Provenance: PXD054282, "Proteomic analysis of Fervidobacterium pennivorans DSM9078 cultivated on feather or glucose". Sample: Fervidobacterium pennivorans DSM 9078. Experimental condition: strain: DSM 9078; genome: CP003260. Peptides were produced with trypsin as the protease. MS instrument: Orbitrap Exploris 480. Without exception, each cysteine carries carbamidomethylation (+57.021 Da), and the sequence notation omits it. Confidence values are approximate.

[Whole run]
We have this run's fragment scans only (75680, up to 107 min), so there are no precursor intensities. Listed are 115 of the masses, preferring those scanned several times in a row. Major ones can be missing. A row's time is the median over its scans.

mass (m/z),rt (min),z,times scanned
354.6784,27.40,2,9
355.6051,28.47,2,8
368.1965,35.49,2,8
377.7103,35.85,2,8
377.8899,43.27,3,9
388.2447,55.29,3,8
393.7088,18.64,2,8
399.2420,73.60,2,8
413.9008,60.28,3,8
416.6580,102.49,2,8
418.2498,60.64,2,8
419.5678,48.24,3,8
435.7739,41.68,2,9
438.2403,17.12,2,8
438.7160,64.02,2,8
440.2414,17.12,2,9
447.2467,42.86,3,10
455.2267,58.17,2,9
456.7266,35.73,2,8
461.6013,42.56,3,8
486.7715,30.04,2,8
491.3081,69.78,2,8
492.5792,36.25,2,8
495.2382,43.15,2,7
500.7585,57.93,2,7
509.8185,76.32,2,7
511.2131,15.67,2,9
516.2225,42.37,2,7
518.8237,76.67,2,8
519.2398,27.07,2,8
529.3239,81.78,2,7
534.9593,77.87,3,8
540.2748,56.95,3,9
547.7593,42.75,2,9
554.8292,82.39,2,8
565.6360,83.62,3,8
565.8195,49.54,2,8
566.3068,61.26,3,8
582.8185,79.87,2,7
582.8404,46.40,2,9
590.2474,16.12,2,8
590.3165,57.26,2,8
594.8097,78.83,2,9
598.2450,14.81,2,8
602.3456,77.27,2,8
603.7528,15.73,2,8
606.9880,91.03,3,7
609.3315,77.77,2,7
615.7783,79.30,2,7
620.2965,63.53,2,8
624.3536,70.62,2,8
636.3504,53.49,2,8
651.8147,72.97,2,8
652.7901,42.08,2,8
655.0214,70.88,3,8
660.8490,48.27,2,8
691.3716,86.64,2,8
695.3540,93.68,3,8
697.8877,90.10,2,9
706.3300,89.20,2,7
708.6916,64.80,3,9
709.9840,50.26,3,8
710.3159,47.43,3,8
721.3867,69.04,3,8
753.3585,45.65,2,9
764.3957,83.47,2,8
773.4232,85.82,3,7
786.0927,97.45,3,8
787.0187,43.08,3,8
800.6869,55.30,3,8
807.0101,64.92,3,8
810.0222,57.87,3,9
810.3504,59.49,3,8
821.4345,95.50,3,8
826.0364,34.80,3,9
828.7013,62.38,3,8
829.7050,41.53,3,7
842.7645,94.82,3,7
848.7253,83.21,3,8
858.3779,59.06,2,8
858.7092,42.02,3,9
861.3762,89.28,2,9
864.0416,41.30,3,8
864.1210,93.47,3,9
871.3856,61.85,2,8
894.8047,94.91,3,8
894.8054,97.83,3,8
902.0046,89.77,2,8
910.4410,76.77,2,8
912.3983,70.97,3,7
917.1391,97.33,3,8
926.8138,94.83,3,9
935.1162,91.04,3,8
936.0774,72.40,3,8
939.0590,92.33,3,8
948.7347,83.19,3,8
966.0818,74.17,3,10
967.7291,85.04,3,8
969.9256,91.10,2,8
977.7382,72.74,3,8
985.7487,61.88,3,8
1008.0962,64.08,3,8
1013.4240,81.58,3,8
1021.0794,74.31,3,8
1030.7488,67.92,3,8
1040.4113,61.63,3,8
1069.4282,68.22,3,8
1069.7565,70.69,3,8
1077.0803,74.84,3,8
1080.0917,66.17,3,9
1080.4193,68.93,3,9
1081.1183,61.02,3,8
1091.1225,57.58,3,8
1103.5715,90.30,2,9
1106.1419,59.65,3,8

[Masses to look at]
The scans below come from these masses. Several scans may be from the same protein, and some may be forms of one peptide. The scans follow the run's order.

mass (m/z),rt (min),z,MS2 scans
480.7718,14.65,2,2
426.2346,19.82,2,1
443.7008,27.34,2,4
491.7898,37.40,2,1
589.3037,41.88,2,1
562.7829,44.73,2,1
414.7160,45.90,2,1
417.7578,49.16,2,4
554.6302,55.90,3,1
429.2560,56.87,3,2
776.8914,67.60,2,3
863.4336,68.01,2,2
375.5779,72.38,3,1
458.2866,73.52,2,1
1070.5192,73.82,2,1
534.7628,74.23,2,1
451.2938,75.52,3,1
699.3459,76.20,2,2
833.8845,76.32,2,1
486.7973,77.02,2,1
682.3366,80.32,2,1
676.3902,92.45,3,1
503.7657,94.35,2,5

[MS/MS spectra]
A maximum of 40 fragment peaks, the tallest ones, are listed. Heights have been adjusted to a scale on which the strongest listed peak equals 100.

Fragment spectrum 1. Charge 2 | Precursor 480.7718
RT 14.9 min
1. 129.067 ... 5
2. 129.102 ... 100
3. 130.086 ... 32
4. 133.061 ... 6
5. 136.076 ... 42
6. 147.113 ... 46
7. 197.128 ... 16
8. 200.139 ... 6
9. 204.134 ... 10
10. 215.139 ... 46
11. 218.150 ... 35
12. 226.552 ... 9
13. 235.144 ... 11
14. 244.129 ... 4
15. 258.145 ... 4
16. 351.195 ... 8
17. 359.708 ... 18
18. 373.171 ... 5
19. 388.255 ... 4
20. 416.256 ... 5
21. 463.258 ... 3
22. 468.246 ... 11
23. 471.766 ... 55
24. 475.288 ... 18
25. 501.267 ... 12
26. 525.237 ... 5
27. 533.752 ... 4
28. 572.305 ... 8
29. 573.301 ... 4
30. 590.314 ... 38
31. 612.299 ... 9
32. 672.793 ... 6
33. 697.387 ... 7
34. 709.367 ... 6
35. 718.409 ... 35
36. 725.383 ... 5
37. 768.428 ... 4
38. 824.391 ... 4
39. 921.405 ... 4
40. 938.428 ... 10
Likeliest peptide: EIKDSGIAK, 99%
Source protein: ABC-type sugar transport system, periplasmic component (Ferpe_1216, H9UCR1)
Peak assignments: 129.102: y1-H2O+ | 471.766: precursor-H2O++ | 215.139: a2+ | 147.113: y1+ | 590.314: y6+ | 718.409: y7+ | 218.150: y2+ | 130.086: y1-NH3+ | 475.288: y5+ | 359.708: y7++ | 468.246: b4-H2O+ | 612.299: b6-H2O+ | 351.195: y7-NH3++ | 572.305: y6-H2O+ | 200.139: y2-H2O+ | 725.383: b7-H2O+ | 373.171: DSGI internal | 244.129: KD internal | 388.255: y4+ | 258.145: SGI internal

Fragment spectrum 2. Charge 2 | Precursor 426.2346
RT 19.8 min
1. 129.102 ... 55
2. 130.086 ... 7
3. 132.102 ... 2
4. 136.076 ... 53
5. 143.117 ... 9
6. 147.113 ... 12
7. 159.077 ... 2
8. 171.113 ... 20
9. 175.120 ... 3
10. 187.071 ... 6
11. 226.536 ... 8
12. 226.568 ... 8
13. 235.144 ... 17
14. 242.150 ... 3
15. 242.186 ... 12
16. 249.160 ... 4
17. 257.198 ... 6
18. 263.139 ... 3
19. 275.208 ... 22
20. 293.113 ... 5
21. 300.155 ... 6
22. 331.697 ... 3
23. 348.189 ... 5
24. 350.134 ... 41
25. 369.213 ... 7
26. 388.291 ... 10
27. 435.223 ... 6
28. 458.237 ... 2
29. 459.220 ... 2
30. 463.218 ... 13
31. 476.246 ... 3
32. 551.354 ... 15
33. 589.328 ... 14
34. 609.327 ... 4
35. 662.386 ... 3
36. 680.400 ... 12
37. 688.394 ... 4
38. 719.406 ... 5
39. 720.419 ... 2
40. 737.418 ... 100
Likeliest peptide: YVLQNSK, 90%
Source protein: ABC-type sugar transport system, periplasmic component (Ferpe_1216, H9UCR1)
Peak assignments: 129.102: y1-H2O+ | 136.076: imm Y | 235.144: a2+ | 589.328: y5+ | 147.113: y1+ | 130.086: y1-NH3+ | 348.189: y3+ | 688.394: y6+ | 263.139: b2+ | 476.246: y4+ | 458.237: y4-H2O+ | 459.220: y4-NH3+

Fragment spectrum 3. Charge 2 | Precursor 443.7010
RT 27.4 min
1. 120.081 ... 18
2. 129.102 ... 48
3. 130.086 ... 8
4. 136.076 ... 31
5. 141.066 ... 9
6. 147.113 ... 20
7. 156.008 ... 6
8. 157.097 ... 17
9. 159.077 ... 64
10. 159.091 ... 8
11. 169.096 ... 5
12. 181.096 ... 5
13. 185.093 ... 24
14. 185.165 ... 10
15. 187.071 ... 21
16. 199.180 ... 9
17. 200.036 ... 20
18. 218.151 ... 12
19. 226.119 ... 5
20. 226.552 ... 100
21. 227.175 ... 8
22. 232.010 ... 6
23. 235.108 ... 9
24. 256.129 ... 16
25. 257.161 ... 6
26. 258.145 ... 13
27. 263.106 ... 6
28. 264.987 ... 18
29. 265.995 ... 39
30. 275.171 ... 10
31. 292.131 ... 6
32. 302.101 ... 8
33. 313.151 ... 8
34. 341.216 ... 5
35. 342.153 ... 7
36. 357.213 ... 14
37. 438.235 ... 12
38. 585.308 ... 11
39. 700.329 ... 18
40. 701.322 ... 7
Likeliest peptide: DADFYQK, 99%
Source protein: ABC-type sugar transport system, periplasmic component (Ferpe_1216, H9UCR1)
Peak assignments: 159.077: a2+ | 129.102: y1-H2O+ | 136.076: imm Y | 187.071: b2+ | 147.113: y1+ | 120.081: imm F | 700.329: y5+ | 258.145: y2-NH3+ | 438.235: y3+ | 585.308: y4+ | 275.171: y2+ | 130.086: y1-NH3+ | 302.101: b3+ | 342.153: y5-NH3++ | 257.161: y2-H2O+

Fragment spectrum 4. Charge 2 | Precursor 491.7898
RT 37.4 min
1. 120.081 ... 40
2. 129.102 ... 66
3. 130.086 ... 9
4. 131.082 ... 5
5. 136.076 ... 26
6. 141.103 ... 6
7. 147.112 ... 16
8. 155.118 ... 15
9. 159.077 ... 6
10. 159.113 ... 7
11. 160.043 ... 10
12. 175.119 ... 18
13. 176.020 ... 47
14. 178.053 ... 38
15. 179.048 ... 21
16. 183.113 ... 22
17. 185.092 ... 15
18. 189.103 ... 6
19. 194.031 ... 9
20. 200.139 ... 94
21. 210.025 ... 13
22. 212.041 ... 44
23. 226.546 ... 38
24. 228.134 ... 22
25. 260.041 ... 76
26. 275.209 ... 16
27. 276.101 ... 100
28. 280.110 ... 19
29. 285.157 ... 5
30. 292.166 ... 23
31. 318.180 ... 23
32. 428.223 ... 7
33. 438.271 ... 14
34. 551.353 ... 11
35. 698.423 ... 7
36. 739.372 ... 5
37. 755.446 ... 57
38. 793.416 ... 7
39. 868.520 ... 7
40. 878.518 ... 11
Likeliest peptide: NLGFIYKK, 99%
Source protein: Glycoamylase-like domain-containing protein (Ferpe_0807, H9UBN0)
Peak assignments: 200.139: a2+ | 129.102: y1-H2O+ | 755.446: y6+ | 120.081: imm F | 136.076: imm Y | 318.180: LGF internal | 228.134: b2+ | 275.209: y2+ | 147.112: y1+ | 438.271: y3+ | 551.353: y4+ | 130.086: y1-NH3+ | 868.520: y7+ | 698.423: y5+ | 285.157: b3+

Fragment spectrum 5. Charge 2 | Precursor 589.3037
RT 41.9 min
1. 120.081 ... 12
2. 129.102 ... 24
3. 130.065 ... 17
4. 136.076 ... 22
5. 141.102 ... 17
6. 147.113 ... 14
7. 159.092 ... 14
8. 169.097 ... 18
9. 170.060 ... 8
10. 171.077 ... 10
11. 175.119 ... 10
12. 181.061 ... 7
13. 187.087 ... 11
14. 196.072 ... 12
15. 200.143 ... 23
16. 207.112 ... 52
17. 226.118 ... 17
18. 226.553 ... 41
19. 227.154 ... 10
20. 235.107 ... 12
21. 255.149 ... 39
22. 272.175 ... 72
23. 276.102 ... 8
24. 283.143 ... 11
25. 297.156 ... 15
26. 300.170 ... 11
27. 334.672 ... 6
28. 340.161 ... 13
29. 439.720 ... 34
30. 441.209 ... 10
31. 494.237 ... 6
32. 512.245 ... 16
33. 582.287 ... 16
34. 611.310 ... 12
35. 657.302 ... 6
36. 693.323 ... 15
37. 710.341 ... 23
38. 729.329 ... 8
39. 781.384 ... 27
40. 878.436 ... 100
Likeliest peptide: WLPAQGGSAYK, 99%
Source protein: ABC-type sugar transport system, periplasmic component (Ferpe_1216, H9UCR1)
Peak assignments: 878.436: y9+ | 272.175: a2+ | 207.112: AY-CO internal | 439.720: y9++ | 781.384: y8+ | 129.102: y1-H2O+ | 710.341: y7+ | 136.076: imm Y | 169.097: PA internal | 141.102: PA-CO internal | 582.287: y6+ | 297.156: PAQ internal | 159.092: imm W | 147.113: y1+ | 235.107: AY internal | 300.170: b2+

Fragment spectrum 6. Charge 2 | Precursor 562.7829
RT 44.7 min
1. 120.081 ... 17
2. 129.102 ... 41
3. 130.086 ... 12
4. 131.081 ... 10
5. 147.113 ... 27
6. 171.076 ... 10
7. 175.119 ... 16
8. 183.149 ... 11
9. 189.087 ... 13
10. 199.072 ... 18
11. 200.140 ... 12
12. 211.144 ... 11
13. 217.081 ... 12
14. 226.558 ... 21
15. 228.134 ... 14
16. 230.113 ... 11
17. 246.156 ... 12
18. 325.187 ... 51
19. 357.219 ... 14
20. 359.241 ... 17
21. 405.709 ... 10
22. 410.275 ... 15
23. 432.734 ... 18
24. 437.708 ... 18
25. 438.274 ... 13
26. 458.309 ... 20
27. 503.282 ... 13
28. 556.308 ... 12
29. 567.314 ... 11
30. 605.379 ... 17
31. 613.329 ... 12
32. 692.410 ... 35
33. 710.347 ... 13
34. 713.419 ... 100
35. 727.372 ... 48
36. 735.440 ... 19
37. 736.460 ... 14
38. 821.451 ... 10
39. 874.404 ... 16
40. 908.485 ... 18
Likeliest peptide: ESSESFVIAR, 99%
Source protein: TIM-barrel fold metal-dependent hydrolase (Ferpe_1976, H9UET1)
Peak assignments: 692.410: y6+ | 458.309: y4+ | 908.485: y8+ | 199.072: b2-H2O+ | 120.081: imm F | 359.241: y3+ | 605.379: y5+ | 175.119: y1+ | 189.087: a2+ | 246.156: y2+ | 217.081: b2+ | 821.451: y7+
Further peaks fit a co-eluting peptide: KAENIGNM[Oxidation]VPLNIEK, 3+, precursor 562.63. Ions: 147.113: y1+ | 200.140: b2+ | 503.282: y4+ | 556.308: b5+ | 613.329: b6+ | 713.419: y6+ | 727.372: b7+ | 874.404: b8+

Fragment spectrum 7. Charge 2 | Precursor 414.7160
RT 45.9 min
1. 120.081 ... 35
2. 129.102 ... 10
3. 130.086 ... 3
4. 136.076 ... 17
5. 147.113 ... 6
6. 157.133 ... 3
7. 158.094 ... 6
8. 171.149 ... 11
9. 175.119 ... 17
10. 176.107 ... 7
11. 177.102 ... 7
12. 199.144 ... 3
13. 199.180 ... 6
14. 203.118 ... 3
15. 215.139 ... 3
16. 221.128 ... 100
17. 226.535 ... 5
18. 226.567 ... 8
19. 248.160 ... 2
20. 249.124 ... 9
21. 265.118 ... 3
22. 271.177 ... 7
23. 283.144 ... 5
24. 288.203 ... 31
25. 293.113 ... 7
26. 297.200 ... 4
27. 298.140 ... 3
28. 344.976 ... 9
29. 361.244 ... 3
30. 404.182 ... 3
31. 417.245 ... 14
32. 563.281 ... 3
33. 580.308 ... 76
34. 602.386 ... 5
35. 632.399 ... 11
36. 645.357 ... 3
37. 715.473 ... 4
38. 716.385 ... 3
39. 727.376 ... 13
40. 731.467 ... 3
Likeliest peptide: TFGYNVK, 80%
Source protein: ATPase component of ABC transporters with duplicated ATPase domain (Ferpe_1307, H9UCZ1), if the peptide is right
Peak assignments: 221.128: a2+ | 580.308: y5+ | 120.081: imm F | 136.076: imm Y | 727.376: y6+ | 129.102: y1-H2O+ | 249.124: b2+ | 147.113: y1+ | 130.086: y1-NH3+ | 563.281: y5-NH3+

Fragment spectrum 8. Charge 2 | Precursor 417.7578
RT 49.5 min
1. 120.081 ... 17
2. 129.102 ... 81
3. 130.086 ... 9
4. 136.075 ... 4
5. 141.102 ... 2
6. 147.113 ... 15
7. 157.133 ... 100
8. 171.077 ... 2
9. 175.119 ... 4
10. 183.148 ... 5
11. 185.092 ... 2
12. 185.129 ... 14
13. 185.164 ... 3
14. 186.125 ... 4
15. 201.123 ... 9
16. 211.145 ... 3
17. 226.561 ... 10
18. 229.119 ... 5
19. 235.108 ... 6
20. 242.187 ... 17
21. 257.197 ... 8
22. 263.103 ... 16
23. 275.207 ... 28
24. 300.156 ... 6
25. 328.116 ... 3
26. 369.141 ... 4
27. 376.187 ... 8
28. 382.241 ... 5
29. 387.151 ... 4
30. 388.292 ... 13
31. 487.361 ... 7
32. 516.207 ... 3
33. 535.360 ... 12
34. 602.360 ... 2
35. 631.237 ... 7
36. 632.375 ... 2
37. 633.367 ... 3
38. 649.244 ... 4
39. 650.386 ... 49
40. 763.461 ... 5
Likeliest peptide: AIDFLKK, 80%; alternatively ALDFIKK, 15%
I/L variants: identical fragment masses.
Source protein: ABC-type sugar transport system, periplasmic component (Ferpe_1216, H9UCR1)
Peak assignments for the leading candidate: 157.133: a2+ | 129.102: y1-H2O+ | 650.386: y5+ | 275.207: y2+ | 120.081: imm F | 242.187: LK internal | 263.103: DF internal | 147.113: y1+ | 185.129: b2+ | 388.292: y3+ | 535.360: y4+ | 201.123: ID-CO internal | 130.086: y1-NH3+ | 257.197: y2-H2O+ | 376.187: IDF internal | 235.108: DF-CO internal | 300.156: b3+ | 382.241: y6++ | 229.119: ID internal | 632.375: y5-H2O+

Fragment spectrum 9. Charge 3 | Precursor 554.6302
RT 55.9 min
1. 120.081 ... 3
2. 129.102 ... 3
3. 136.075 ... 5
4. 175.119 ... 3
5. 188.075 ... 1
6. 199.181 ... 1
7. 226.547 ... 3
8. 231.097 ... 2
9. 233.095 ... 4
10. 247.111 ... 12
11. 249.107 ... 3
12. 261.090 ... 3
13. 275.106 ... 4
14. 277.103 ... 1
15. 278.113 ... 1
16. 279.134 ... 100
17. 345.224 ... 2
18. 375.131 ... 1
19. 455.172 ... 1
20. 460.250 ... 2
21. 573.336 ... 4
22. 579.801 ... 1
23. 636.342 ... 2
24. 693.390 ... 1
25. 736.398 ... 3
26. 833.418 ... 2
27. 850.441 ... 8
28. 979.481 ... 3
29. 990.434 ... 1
Likeliest peptide: GGYIIISHDRDFLR, 90%
Source protein: ATPase component of ABC transporters with duplicated ATPase domain (Ferpe_1307, H9UCZ1)
Peak assignments: 136.075: imm Y | 175.119: y1+ | 120.081: imm F | 636.342: y10++ | 278.113: b3+ | 579.801: y9++

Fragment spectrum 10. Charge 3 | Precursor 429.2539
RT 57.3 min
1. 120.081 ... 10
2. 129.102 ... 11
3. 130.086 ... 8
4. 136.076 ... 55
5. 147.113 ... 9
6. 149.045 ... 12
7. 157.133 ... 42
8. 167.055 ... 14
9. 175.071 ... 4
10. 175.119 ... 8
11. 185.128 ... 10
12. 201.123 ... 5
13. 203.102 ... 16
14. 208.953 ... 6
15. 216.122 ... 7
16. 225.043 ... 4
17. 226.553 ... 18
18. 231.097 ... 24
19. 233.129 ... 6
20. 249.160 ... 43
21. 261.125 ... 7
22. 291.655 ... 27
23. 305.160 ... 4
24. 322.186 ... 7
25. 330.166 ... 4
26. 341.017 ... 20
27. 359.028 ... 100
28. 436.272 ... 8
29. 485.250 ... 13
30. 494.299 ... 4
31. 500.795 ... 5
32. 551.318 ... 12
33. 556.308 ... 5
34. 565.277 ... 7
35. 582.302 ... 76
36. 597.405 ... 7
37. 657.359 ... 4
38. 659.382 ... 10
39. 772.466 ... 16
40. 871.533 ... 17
Likeliest peptide: ALTEVLNRLEK, 99%
Source protein: TIM-barrel fold metal-dependent hydrolase (Ferpe_1976, H9UET1)
Peak assignments: 157.133: a2+ | 871.533: y7+ | 772.466: y6+ | 551.318: y9++ | 129.102: y1-H2O+ | 659.382: y5+ | 185.128: b2+ | 147.113: y1+ | 436.272: y7++ | 130.086: y1-NH3+ | 500.795: y8++ | 330.166: TEV internal

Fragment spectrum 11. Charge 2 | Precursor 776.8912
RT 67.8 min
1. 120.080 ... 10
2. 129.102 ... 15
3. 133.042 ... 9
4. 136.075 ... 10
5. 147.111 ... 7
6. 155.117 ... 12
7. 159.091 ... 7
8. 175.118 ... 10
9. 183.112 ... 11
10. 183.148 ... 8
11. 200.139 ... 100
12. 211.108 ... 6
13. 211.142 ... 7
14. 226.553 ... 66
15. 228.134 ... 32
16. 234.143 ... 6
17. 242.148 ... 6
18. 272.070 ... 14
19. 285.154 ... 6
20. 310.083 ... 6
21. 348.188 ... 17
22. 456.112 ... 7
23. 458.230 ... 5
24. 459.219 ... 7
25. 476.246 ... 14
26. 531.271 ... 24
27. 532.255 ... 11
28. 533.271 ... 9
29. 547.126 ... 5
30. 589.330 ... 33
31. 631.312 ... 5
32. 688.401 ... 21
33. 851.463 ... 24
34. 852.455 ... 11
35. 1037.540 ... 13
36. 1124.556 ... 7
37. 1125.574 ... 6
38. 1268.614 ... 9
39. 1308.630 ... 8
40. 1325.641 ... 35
Compared with scan 2, the neutral mass is about 701.31 Da heavier. The peaks in common include that scan's y1+, y3+, y4+, y5+ and y6+.
Likeliest peptide: NLGGSSWYVLQNSK, 99%
Source protein: ABC-type sugar transport system, periplasmic component (Ferpe_1216, H9UCR1)
Peak assignments: 200.139: a2+ | 1325.641: y12+ | 589.330: y5+ | 228.134: b2+ | 851.463: y7+ | 688.401: y6+ | 348.188: y3+ | 129.102: y1-H2O+ | 476.246: y4+ | 1037.540: y8+ | 136.075: imm Y | 1268.614: y11+ | 1308.630: y12-NH3+ | 1124.556: y9+ | 159.091: imm W | 147.111: y1+ | 459.219: y4-NH3+ | 211.108: b2-NH3+ | 242.148: LQ internal | 285.154: b3+ | 234.143: y2+ | 458.230: y4-H2O+

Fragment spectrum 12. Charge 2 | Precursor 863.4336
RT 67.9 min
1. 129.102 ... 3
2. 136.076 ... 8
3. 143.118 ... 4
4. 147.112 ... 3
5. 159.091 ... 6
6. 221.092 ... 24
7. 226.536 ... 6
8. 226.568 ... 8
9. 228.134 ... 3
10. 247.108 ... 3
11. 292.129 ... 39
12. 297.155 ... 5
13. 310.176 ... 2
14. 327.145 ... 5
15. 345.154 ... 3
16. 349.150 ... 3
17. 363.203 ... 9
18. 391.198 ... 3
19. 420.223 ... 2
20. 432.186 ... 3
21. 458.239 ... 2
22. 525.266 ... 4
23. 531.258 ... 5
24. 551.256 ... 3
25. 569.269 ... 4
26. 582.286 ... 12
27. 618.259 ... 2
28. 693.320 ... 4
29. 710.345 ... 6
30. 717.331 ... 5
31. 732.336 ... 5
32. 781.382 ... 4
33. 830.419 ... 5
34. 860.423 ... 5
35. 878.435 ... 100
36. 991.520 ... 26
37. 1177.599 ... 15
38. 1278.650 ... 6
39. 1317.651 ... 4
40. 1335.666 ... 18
Compared with scan 5, this peptide measures about 548.26 Da heavier. Recurring here: that scan's y1+, y6+, y7+, y8+ and y9+.
Likeliest peptide: YGAVGTWLPAQGGSAYK, 99%
Source protein: ABC-type sugar transport system, periplasmic component (Ferpe_1216, H9UCR1)
Peak assignments: 878.435: y9+ | 292.129: b3+ | 991.520: y10+ | 221.092: b2+ | 1335.666: y13+ | 1177.599: y11+ | 582.286: y6+ | 363.203: y3-H2O+ | 136.076: imm Y | 1278.650: y12+ | 710.345: y7+ | 159.091: imm W | 297.155: PAQ internal | 327.145: GTW-H2O internal | 717.331: b7-H2O+ | 531.258: b6-H2O+ | 860.423: y9-H2O+ | 830.419: b8-H2O+ | 693.320: y7-NH3+ | 781.382: y8+ | 1317.651: y13-H2O+ | 525.266: y5+ | 345.154: GTW internal | 391.198: b4+ | 147.112: y1+ | 228.134: GAV internal | 129.102: y1-H2O+ | 310.176: y2+ | 458.239: GTWL internal

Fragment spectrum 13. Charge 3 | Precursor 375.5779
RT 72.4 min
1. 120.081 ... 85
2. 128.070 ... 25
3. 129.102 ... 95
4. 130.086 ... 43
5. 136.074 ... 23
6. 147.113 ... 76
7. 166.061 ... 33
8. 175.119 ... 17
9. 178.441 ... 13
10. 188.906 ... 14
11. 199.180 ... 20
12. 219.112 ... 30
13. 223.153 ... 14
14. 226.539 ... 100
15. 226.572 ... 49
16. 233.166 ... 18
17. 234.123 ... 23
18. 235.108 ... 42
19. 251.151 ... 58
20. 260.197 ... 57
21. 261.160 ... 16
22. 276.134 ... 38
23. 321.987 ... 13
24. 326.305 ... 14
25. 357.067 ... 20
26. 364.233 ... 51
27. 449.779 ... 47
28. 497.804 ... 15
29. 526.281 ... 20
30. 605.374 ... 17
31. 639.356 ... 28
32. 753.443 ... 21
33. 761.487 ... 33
Likeliest peptide: LIHLQFILK, 99%
Source protein: TIM-barrel fold metal-dependent hydrolase (Ferpe_1976, H9UET1)
Peak assignments: 129.102: y1-H2O+ | 120.081: imm F | 147.113: y1+ | 260.197: y2+ | 364.233: b3+ | 449.779: y7++ | 130.086: y1-NH3+ | 761.487: y6+ | 199.180: a2+ | 605.374: b5+ | 497.804: y8-NH3++

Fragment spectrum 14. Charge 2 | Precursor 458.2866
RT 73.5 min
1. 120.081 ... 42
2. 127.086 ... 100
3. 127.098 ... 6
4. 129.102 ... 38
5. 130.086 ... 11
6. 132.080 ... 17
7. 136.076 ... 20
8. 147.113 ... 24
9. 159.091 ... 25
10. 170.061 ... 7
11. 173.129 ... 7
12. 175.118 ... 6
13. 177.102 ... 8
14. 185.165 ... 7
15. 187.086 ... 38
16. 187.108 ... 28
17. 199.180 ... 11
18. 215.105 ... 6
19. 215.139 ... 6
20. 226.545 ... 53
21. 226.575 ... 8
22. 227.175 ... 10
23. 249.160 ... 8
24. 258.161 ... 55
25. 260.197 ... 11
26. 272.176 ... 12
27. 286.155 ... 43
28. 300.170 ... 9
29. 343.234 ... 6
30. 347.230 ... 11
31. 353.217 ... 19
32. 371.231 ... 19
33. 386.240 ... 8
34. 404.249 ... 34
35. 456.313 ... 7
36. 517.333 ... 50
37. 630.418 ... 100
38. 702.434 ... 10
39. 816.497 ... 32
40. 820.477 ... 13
Likeliest peptide: VWIIGSIK, 99%
Source protein: ABC-type sugar transport system, periplasmic component (Ferpe_1216, H9UCR1)
Peak assignments: 630.418: y6+ | 258.161: a2+ | 517.333: y5+ | 286.155: b2+ | 129.102: y1-H2O+ | 404.249: y4+ | 816.497: y7+ | 159.091: imm W | 147.113: y1+ | 371.231: IIGS internal | 272.176: WI-CO internal | 260.197: y2+ | 199.180: II-CO internal | 347.230: y3+ | 130.086: y1-NH3+ | 227.175: II internal | 300.170: WI internal | 386.240: y4-H2O+

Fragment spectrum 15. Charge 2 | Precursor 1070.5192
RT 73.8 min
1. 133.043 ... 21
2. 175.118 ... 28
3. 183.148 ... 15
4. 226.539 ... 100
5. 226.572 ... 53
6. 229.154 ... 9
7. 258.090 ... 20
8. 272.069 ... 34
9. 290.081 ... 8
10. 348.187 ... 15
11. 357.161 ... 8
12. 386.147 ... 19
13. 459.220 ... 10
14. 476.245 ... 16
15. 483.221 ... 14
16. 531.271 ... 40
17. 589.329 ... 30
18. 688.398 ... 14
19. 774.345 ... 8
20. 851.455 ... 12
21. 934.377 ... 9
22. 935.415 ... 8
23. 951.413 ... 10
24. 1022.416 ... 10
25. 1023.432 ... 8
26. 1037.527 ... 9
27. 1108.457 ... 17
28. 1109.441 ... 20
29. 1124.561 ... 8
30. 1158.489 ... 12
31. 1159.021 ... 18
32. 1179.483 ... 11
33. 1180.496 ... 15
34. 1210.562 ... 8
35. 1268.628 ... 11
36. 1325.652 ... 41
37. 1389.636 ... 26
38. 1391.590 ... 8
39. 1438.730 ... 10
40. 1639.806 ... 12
Compared with scan 11, this peptide measures about 587.26 Da heavier. Shared peaks include scan 11's y3+, y4+, y5+, y6+, y7+, y9+, y11+ and y12+.
Likeliest peptide: ESVNASNLGGSSWYVLQNSK, 99%
Source protein: ABC-type sugar transport system, periplasmic component (Ferpe_1216, H9UCR1)
Peak assignments: 1325.652: y12+ | 589.329: y5+ | 476.245: y4+ | 348.187: y3+ | 688.398: y6+ | 483.221: b5-H2O+ | 851.455: y7+ | 1639.806: y15+ | 1268.628: y11+ | 1438.730: y13+ | 459.220: y4-NH3+ | 1124.561: y9+

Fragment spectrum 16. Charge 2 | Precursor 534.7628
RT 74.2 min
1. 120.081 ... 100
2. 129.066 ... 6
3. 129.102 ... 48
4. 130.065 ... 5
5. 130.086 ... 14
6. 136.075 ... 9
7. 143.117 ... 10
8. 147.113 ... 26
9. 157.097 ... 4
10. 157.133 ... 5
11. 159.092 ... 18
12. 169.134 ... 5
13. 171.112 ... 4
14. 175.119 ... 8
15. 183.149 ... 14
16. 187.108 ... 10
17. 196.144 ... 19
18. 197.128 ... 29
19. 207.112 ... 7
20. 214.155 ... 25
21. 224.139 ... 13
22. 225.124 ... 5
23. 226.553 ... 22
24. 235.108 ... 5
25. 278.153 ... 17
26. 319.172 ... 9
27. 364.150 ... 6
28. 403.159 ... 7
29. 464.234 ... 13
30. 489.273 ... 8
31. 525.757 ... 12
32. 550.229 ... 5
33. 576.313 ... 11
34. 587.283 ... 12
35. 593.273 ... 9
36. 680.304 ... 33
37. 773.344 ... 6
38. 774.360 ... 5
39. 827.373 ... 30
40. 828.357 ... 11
Likeliest peptide: QLFSEWMK, 99%
Source protein: ABC-type sugar transport system, periplasmic component (Ferpe_1216, H9UCR1)
Peak assignments: 120.081: imm F | 129.102: y1-H2O+ | 680.304: y5+ | 827.373: y6+ | 147.113: y1+ | 214.155: a2+ | 159.092: imm W | 278.153: y2+ | 130.086: y1-NH3+ | 224.139: b2-H2O+ | 464.234: y3+ | 525.757: precursor-H2O++ | 587.283: b5-H2O+ | 593.273: y4+ | 403.159: SEW internal | 207.112: FS-CO internal | 364.150: FSE internal | 235.108: FS internal | 225.124: b2-NH3+ | 550.229: FSEW internal

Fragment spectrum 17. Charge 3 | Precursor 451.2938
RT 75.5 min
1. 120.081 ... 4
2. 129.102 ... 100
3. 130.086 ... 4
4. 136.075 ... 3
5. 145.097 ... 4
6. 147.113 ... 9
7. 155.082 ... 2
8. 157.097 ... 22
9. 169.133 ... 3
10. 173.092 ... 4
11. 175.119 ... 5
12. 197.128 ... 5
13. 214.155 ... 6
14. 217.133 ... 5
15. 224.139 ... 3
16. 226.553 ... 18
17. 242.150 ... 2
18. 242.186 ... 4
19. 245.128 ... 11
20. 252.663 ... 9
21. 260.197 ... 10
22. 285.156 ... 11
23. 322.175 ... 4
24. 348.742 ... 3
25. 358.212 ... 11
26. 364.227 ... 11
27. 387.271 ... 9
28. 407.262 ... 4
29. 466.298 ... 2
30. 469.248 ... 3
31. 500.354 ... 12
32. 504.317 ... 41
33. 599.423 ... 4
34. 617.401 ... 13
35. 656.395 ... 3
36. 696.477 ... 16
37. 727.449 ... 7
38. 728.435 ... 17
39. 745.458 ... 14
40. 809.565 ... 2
Likeliest peptide: ATELKIPVLLVR, 99%
Source protein: TIM-barrel fold metal-dependent hydrolase (Ferpe_1976, H9UET1)
Peak assignments: 696.477: y6+ | 500.354: y4+ | 387.271: y3+ | 175.119: y1+ | 145.097: a2+ | 599.423: y5+ | 173.092: b2+ | 656.395: b6+ | 348.742: y6++ | 155.082: b2-H2O+ | 809.565: y7+

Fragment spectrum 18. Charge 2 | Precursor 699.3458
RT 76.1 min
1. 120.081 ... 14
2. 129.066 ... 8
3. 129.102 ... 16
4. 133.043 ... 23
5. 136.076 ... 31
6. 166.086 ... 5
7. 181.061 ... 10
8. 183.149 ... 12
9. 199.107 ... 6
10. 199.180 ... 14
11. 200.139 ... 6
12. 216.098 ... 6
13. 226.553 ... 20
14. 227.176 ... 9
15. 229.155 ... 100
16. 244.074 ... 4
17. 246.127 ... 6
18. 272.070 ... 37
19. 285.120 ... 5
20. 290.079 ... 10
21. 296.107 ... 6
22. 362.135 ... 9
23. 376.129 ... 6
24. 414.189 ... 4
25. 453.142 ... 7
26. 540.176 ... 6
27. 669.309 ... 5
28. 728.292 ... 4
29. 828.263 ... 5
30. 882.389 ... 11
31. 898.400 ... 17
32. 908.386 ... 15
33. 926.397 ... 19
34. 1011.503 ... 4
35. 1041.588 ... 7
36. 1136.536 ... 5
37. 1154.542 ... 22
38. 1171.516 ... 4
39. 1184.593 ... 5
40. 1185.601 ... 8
Likeliest peptide: AKDPFFGNQQVF, 35%
Source protein: ABC-type sugar transport system, periplasmic component (Ferpe_1216, H9UCR1), if the peptide is right
Peak assignments: 120.081: imm F | 200.139: b2+ | 166.086: y1+

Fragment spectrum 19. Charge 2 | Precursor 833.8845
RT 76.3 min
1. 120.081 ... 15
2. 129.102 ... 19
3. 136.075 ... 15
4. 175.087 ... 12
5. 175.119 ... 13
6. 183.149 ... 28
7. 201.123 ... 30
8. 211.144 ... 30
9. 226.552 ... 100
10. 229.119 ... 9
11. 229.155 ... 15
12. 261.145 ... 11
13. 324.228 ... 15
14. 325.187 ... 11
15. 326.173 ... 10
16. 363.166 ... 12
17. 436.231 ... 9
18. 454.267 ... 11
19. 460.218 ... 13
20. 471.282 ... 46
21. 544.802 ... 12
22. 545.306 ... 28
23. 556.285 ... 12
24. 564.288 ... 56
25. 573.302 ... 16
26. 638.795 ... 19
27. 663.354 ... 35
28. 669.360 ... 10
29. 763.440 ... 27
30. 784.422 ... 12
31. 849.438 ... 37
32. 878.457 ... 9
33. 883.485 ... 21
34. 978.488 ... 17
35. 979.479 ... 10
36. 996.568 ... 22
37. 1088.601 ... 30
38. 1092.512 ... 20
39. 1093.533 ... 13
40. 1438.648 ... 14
Likeliest peptide: EVSGW[Oxidation]NEWVGAFNR, 70%
Source protein: ABC-type sugar transport system, periplasmic component (Ferpe_1216, H9UCR1), if the peptide is right
Peak assignments: 564.288: y5+ | 849.438: y7+ | 663.354: y6+ | 201.123: a2+ | 1092.512: y9+ | 638.795: y10-H2O++ | 978.488: y8+ | 120.081: imm F | 1438.648: y12+ | 175.119: y1+ | 229.119: b2+ | 436.231: y3+

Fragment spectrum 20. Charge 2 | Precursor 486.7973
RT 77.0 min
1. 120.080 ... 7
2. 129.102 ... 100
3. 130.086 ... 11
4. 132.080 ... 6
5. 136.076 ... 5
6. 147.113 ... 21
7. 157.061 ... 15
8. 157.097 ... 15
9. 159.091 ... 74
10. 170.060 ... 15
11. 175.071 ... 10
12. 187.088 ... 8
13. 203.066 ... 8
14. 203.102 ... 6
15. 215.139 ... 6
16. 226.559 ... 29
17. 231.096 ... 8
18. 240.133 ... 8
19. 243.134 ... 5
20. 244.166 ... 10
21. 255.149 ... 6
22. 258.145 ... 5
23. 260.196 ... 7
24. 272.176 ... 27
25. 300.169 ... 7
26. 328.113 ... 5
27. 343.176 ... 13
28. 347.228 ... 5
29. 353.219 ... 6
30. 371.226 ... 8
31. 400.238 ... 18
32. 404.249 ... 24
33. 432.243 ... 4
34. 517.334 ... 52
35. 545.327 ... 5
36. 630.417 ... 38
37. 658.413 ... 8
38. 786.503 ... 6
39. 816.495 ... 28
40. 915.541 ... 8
Compared with scan 14, this peptide measures about 57.02 Da heavier. Recurring here: that scan's y1+, y2+, y3+, y4+, y5+, y6+ and y7+. Shifted by that mass: that scan's b2+ to 343.176 (b3+ here).
Likeliest peptide: GVWIIGSIK, 99%
Source protein: ABC-type sugar transport system, periplasmic component (Ferpe_1216, H9UCR1)
Peak assignments: 129.102: a2+ | 159.091: imm W | 517.334: y5+ | 630.417: y6+ | 816.495: y7+ | 272.176: WI-CO internal | 404.249: y4+ | 147.113: y1+ | 400.238: y7-NH3++ | 157.097: b2+ | 343.176: b3+ | 130.086: y1-NH3+ | 240.133: IGS-H2O internal | 371.226: IIGS internal | 300.169: WI internal | 260.196: y2+ | 347.228: y3+ | 258.145: IGS internal

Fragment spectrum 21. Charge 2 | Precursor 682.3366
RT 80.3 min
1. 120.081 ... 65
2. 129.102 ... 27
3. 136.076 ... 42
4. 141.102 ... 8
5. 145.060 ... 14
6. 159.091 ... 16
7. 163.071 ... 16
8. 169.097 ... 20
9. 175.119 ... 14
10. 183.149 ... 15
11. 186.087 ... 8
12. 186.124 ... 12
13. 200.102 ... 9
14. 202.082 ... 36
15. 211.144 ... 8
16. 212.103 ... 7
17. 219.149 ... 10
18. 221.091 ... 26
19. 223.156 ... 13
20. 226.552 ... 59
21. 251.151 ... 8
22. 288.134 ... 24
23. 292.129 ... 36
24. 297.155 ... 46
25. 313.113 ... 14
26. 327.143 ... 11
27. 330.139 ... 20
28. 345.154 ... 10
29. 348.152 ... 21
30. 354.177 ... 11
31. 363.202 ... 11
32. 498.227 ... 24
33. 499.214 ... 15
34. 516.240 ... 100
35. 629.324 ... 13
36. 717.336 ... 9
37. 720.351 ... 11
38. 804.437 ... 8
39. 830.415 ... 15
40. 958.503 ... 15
Relative to scan 12, the neutral mass is about 362.19 Da lighter. The peaks in common include scan 12's b2+ and b3+. Shifted by that mass: that scan's y5+ to 163.071 (y2+ here), y7+ to 348.152 (y4+ here), y9+ to 516.240 (y6+ here), y10+ to 629.324 (y7+ here).
Likeliest peptide: YGAVGTWLPAQGGS, 90%
Source protein: ABC-type sugar transport system, periplasmic component (Ferpe_1216, H9UCR1)
Peak assignments: 516.240: y6+ | 297.155: PAQ internal | 136.076: imm Y | 202.082: y3-H2O+ | 292.129: b3+ | 221.091: b2+ | 498.227: y6-H2O+ | 288.134: TW internal | 348.152: y4+ | 169.097: PA internal | 330.139: y4-H2O+ | 163.071: y2+ | 159.091: imm W | 830.415: b8-H2O+ | 499.214: y6-NH3+ | 183.149: LP-CO internal | 145.060: y2-H2O+ | 629.324: y7+ | 327.143: GTW-H2O internal | 354.177: PAQG internal | 345.154: GTW internal | 717.336: b7-H2O+ | 200.102: AQ internal | 186.087: QG internal | 211.144: LP internal | 141.102: PA-CO internal

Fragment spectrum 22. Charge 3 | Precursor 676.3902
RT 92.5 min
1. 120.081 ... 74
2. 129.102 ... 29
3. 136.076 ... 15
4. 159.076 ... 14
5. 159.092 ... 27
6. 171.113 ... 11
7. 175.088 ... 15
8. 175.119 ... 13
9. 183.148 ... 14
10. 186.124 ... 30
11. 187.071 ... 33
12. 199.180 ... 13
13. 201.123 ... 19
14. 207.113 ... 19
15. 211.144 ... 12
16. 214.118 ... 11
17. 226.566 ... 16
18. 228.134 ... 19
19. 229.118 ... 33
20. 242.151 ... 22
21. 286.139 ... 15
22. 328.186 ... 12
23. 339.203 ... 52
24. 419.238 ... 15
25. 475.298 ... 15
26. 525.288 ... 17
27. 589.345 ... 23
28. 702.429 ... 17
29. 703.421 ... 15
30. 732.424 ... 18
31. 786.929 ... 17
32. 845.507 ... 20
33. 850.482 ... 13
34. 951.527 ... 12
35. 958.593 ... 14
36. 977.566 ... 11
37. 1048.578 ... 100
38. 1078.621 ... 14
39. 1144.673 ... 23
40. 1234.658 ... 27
Likeliest peptide: GEVAAVVTGVWIIGSIKAEK, 90%
Source protein: ABC-type sugar transport system, periplasmic component (Ferpe_1216, H9UCR1)
Peak assignments: 187.071: b2+ | 129.102: y1-H2O+ | 159.092: imm W | 1144.673: y10+ | 845.507: y8+ | 732.424: y7+ | 286.139: b3+ | 958.593: y9+ | 159.076: a2+
Further peaks fit a co-eluting peptide: IDVQPLQWPTFLDATKR, 3+, precursor 676.70. Ions: 175.119: y1+ | 229.118: b2+ | 328.186: b3+ | 475.298: y4+ | 850.482: y7+ | 951.527: y8+ | 1048.578: y9+ | 1234.658: y10+

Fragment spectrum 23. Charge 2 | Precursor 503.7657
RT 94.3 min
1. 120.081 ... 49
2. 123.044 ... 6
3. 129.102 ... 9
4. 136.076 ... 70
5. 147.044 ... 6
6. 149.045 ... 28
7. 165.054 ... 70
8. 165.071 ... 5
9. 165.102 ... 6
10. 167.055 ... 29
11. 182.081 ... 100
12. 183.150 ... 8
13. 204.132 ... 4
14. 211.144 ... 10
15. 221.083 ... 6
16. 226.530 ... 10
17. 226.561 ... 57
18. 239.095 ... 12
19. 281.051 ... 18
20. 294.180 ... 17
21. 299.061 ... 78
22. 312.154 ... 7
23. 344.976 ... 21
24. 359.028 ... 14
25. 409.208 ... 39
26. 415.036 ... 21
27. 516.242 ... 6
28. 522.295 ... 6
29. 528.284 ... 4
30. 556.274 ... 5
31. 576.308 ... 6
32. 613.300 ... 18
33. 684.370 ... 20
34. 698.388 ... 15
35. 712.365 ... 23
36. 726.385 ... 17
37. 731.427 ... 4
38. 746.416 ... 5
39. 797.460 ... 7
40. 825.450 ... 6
Likeliest peptide: IPPVDFGVY, 98%
Source protein: ABC-type sugar transport system, periplasmic component (Ferpe_1216, H9UCR1)
Peak assignments: 182.081: y1+ | 136.076: imm Y | 120.081: imm F | 409.208: PPVD internal | 613.300: PPVDFG internal | 726.385: b7+ | 294.180: PPV internal | 698.388: a7+ | 211.144: b2+ | 183.150: a2+ | 312.154: PVD internal | 797.460: a8+ | 516.242: PVDFG internal | 522.295: b5+ | 825.450: b8+ | 556.274: PPVDF internal

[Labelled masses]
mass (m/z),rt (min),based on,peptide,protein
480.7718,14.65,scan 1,EIKDSGIAK,"ABC-type sugar transport system, periplasmic component (H9UCR1)"
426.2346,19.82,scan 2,YVLQNSK,"ABC-type sugar transport system, periplasmic component (H9UCR1)"
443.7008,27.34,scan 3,DADFYQK,"ABC-type sugar transport system, periplasmic component (H9UCR1)"
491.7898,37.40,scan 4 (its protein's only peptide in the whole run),NLGFIYKK,Glycoamylase-like domain-containing protein (H9UBN0) (rests on one peptide)
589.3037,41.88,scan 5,WLPAQGGSAYK,"ABC-type sugar transport system, periplasmic component (H9UCR1)"
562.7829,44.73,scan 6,ESSESFVIAR,TIM-barrel fold metal-dependent hydrolase (H9UET1)
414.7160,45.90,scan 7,TFGYNVK (uncertain),"ATPase component of ABC transporters with duplicated ATPase domain (H9UCZ1), if the peptide is right"
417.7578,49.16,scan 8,AIDFLKK (I or L uncertain),"ABC-type sugar transport system, periplasmic component (H9UCR1)"
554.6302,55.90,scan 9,GGYIIISHDRDFLR,ATPase component of ABC transporters with duplicated ATPase domain (H9UCZ1)
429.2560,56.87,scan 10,ALTEVLNRLEK,TIM-barrel fold metal-dependent hydrolase (H9UET1)
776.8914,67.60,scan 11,NLGGSSWYVLQNSK,"ABC-type sugar transport system, periplasmic component (H9UCR1)"
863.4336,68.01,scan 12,YGAVGTWLPAQGGSAYK,"ABC-type sugar transport system, periplasmic component (H9UCR1)"
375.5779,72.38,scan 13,LIHLQFILK,TIM-barrel fold metal-dependent hydrolase (H9UET1)
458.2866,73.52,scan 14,VWIIGSIK,"ABC-type sugar transport system, periplasmic component (H9UCR1)"
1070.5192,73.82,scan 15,ESVNASNLGGSSWYVLQNSK,"ABC-type sugar transport system, periplasmic component (H9UCR1)"
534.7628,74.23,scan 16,QLFSEWMK,"ABC-type sugar transport system, periplasmic component (H9UCR1)"
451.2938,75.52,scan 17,ATELKIPVLLVR,TIM-barrel fold metal-dependent hydrolase (H9UET1)
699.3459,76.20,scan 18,AKDPFFGNQQVF (only a guess),"ABC-type sugar transport system, periplasmic component (H9UCR1), if the peptide is right"
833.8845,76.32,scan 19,EVSGW[Oxidation]NEWVGAFNR (uncertain),"ABC-type sugar transport system, periplasmic component (H9UCR1), if the peptide is right"
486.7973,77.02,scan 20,GVWIIGSIK,"ABC-type sugar transport system, periplasmic component (H9UCR1)"
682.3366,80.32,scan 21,YGAVGTWLPAQGGS,"ABC-type sugar transport system, periplasmic component (H9UCR1)"
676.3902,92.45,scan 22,GEVAAVVTGVWIIGSIKAEK,"ABC-type sugar transport system, periplasmic component (H9UCR1)"
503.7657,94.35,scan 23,IPPVDFGVY,"ABC-type sugar transport system, periplasmic component (H9UCR1)"

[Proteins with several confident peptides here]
- Scans 1, 2, 3, 5, 8, 11, 12, 14, 15, 16, 20, 21, 22 and 23: 14 peptides of ABC-type sugar transport system, periplasmic component (Ferpe_1216, H9UCR1). These scans cover residues 229-237, 252-271, 289-308, 313-319, 324-330, 335-351, 364-371 and 373-381 of its 419 residues. Scans 18 and 19 may belong here too.
- Scans 6, 10, 13 and 17: 4 peptides of TIM-barrel fold metal-dependent hydrolase (Ferpe_1976, H9UET1). These scans cover residues 80-89, 103-114, 282-292 and 301-309 of its 437 residues.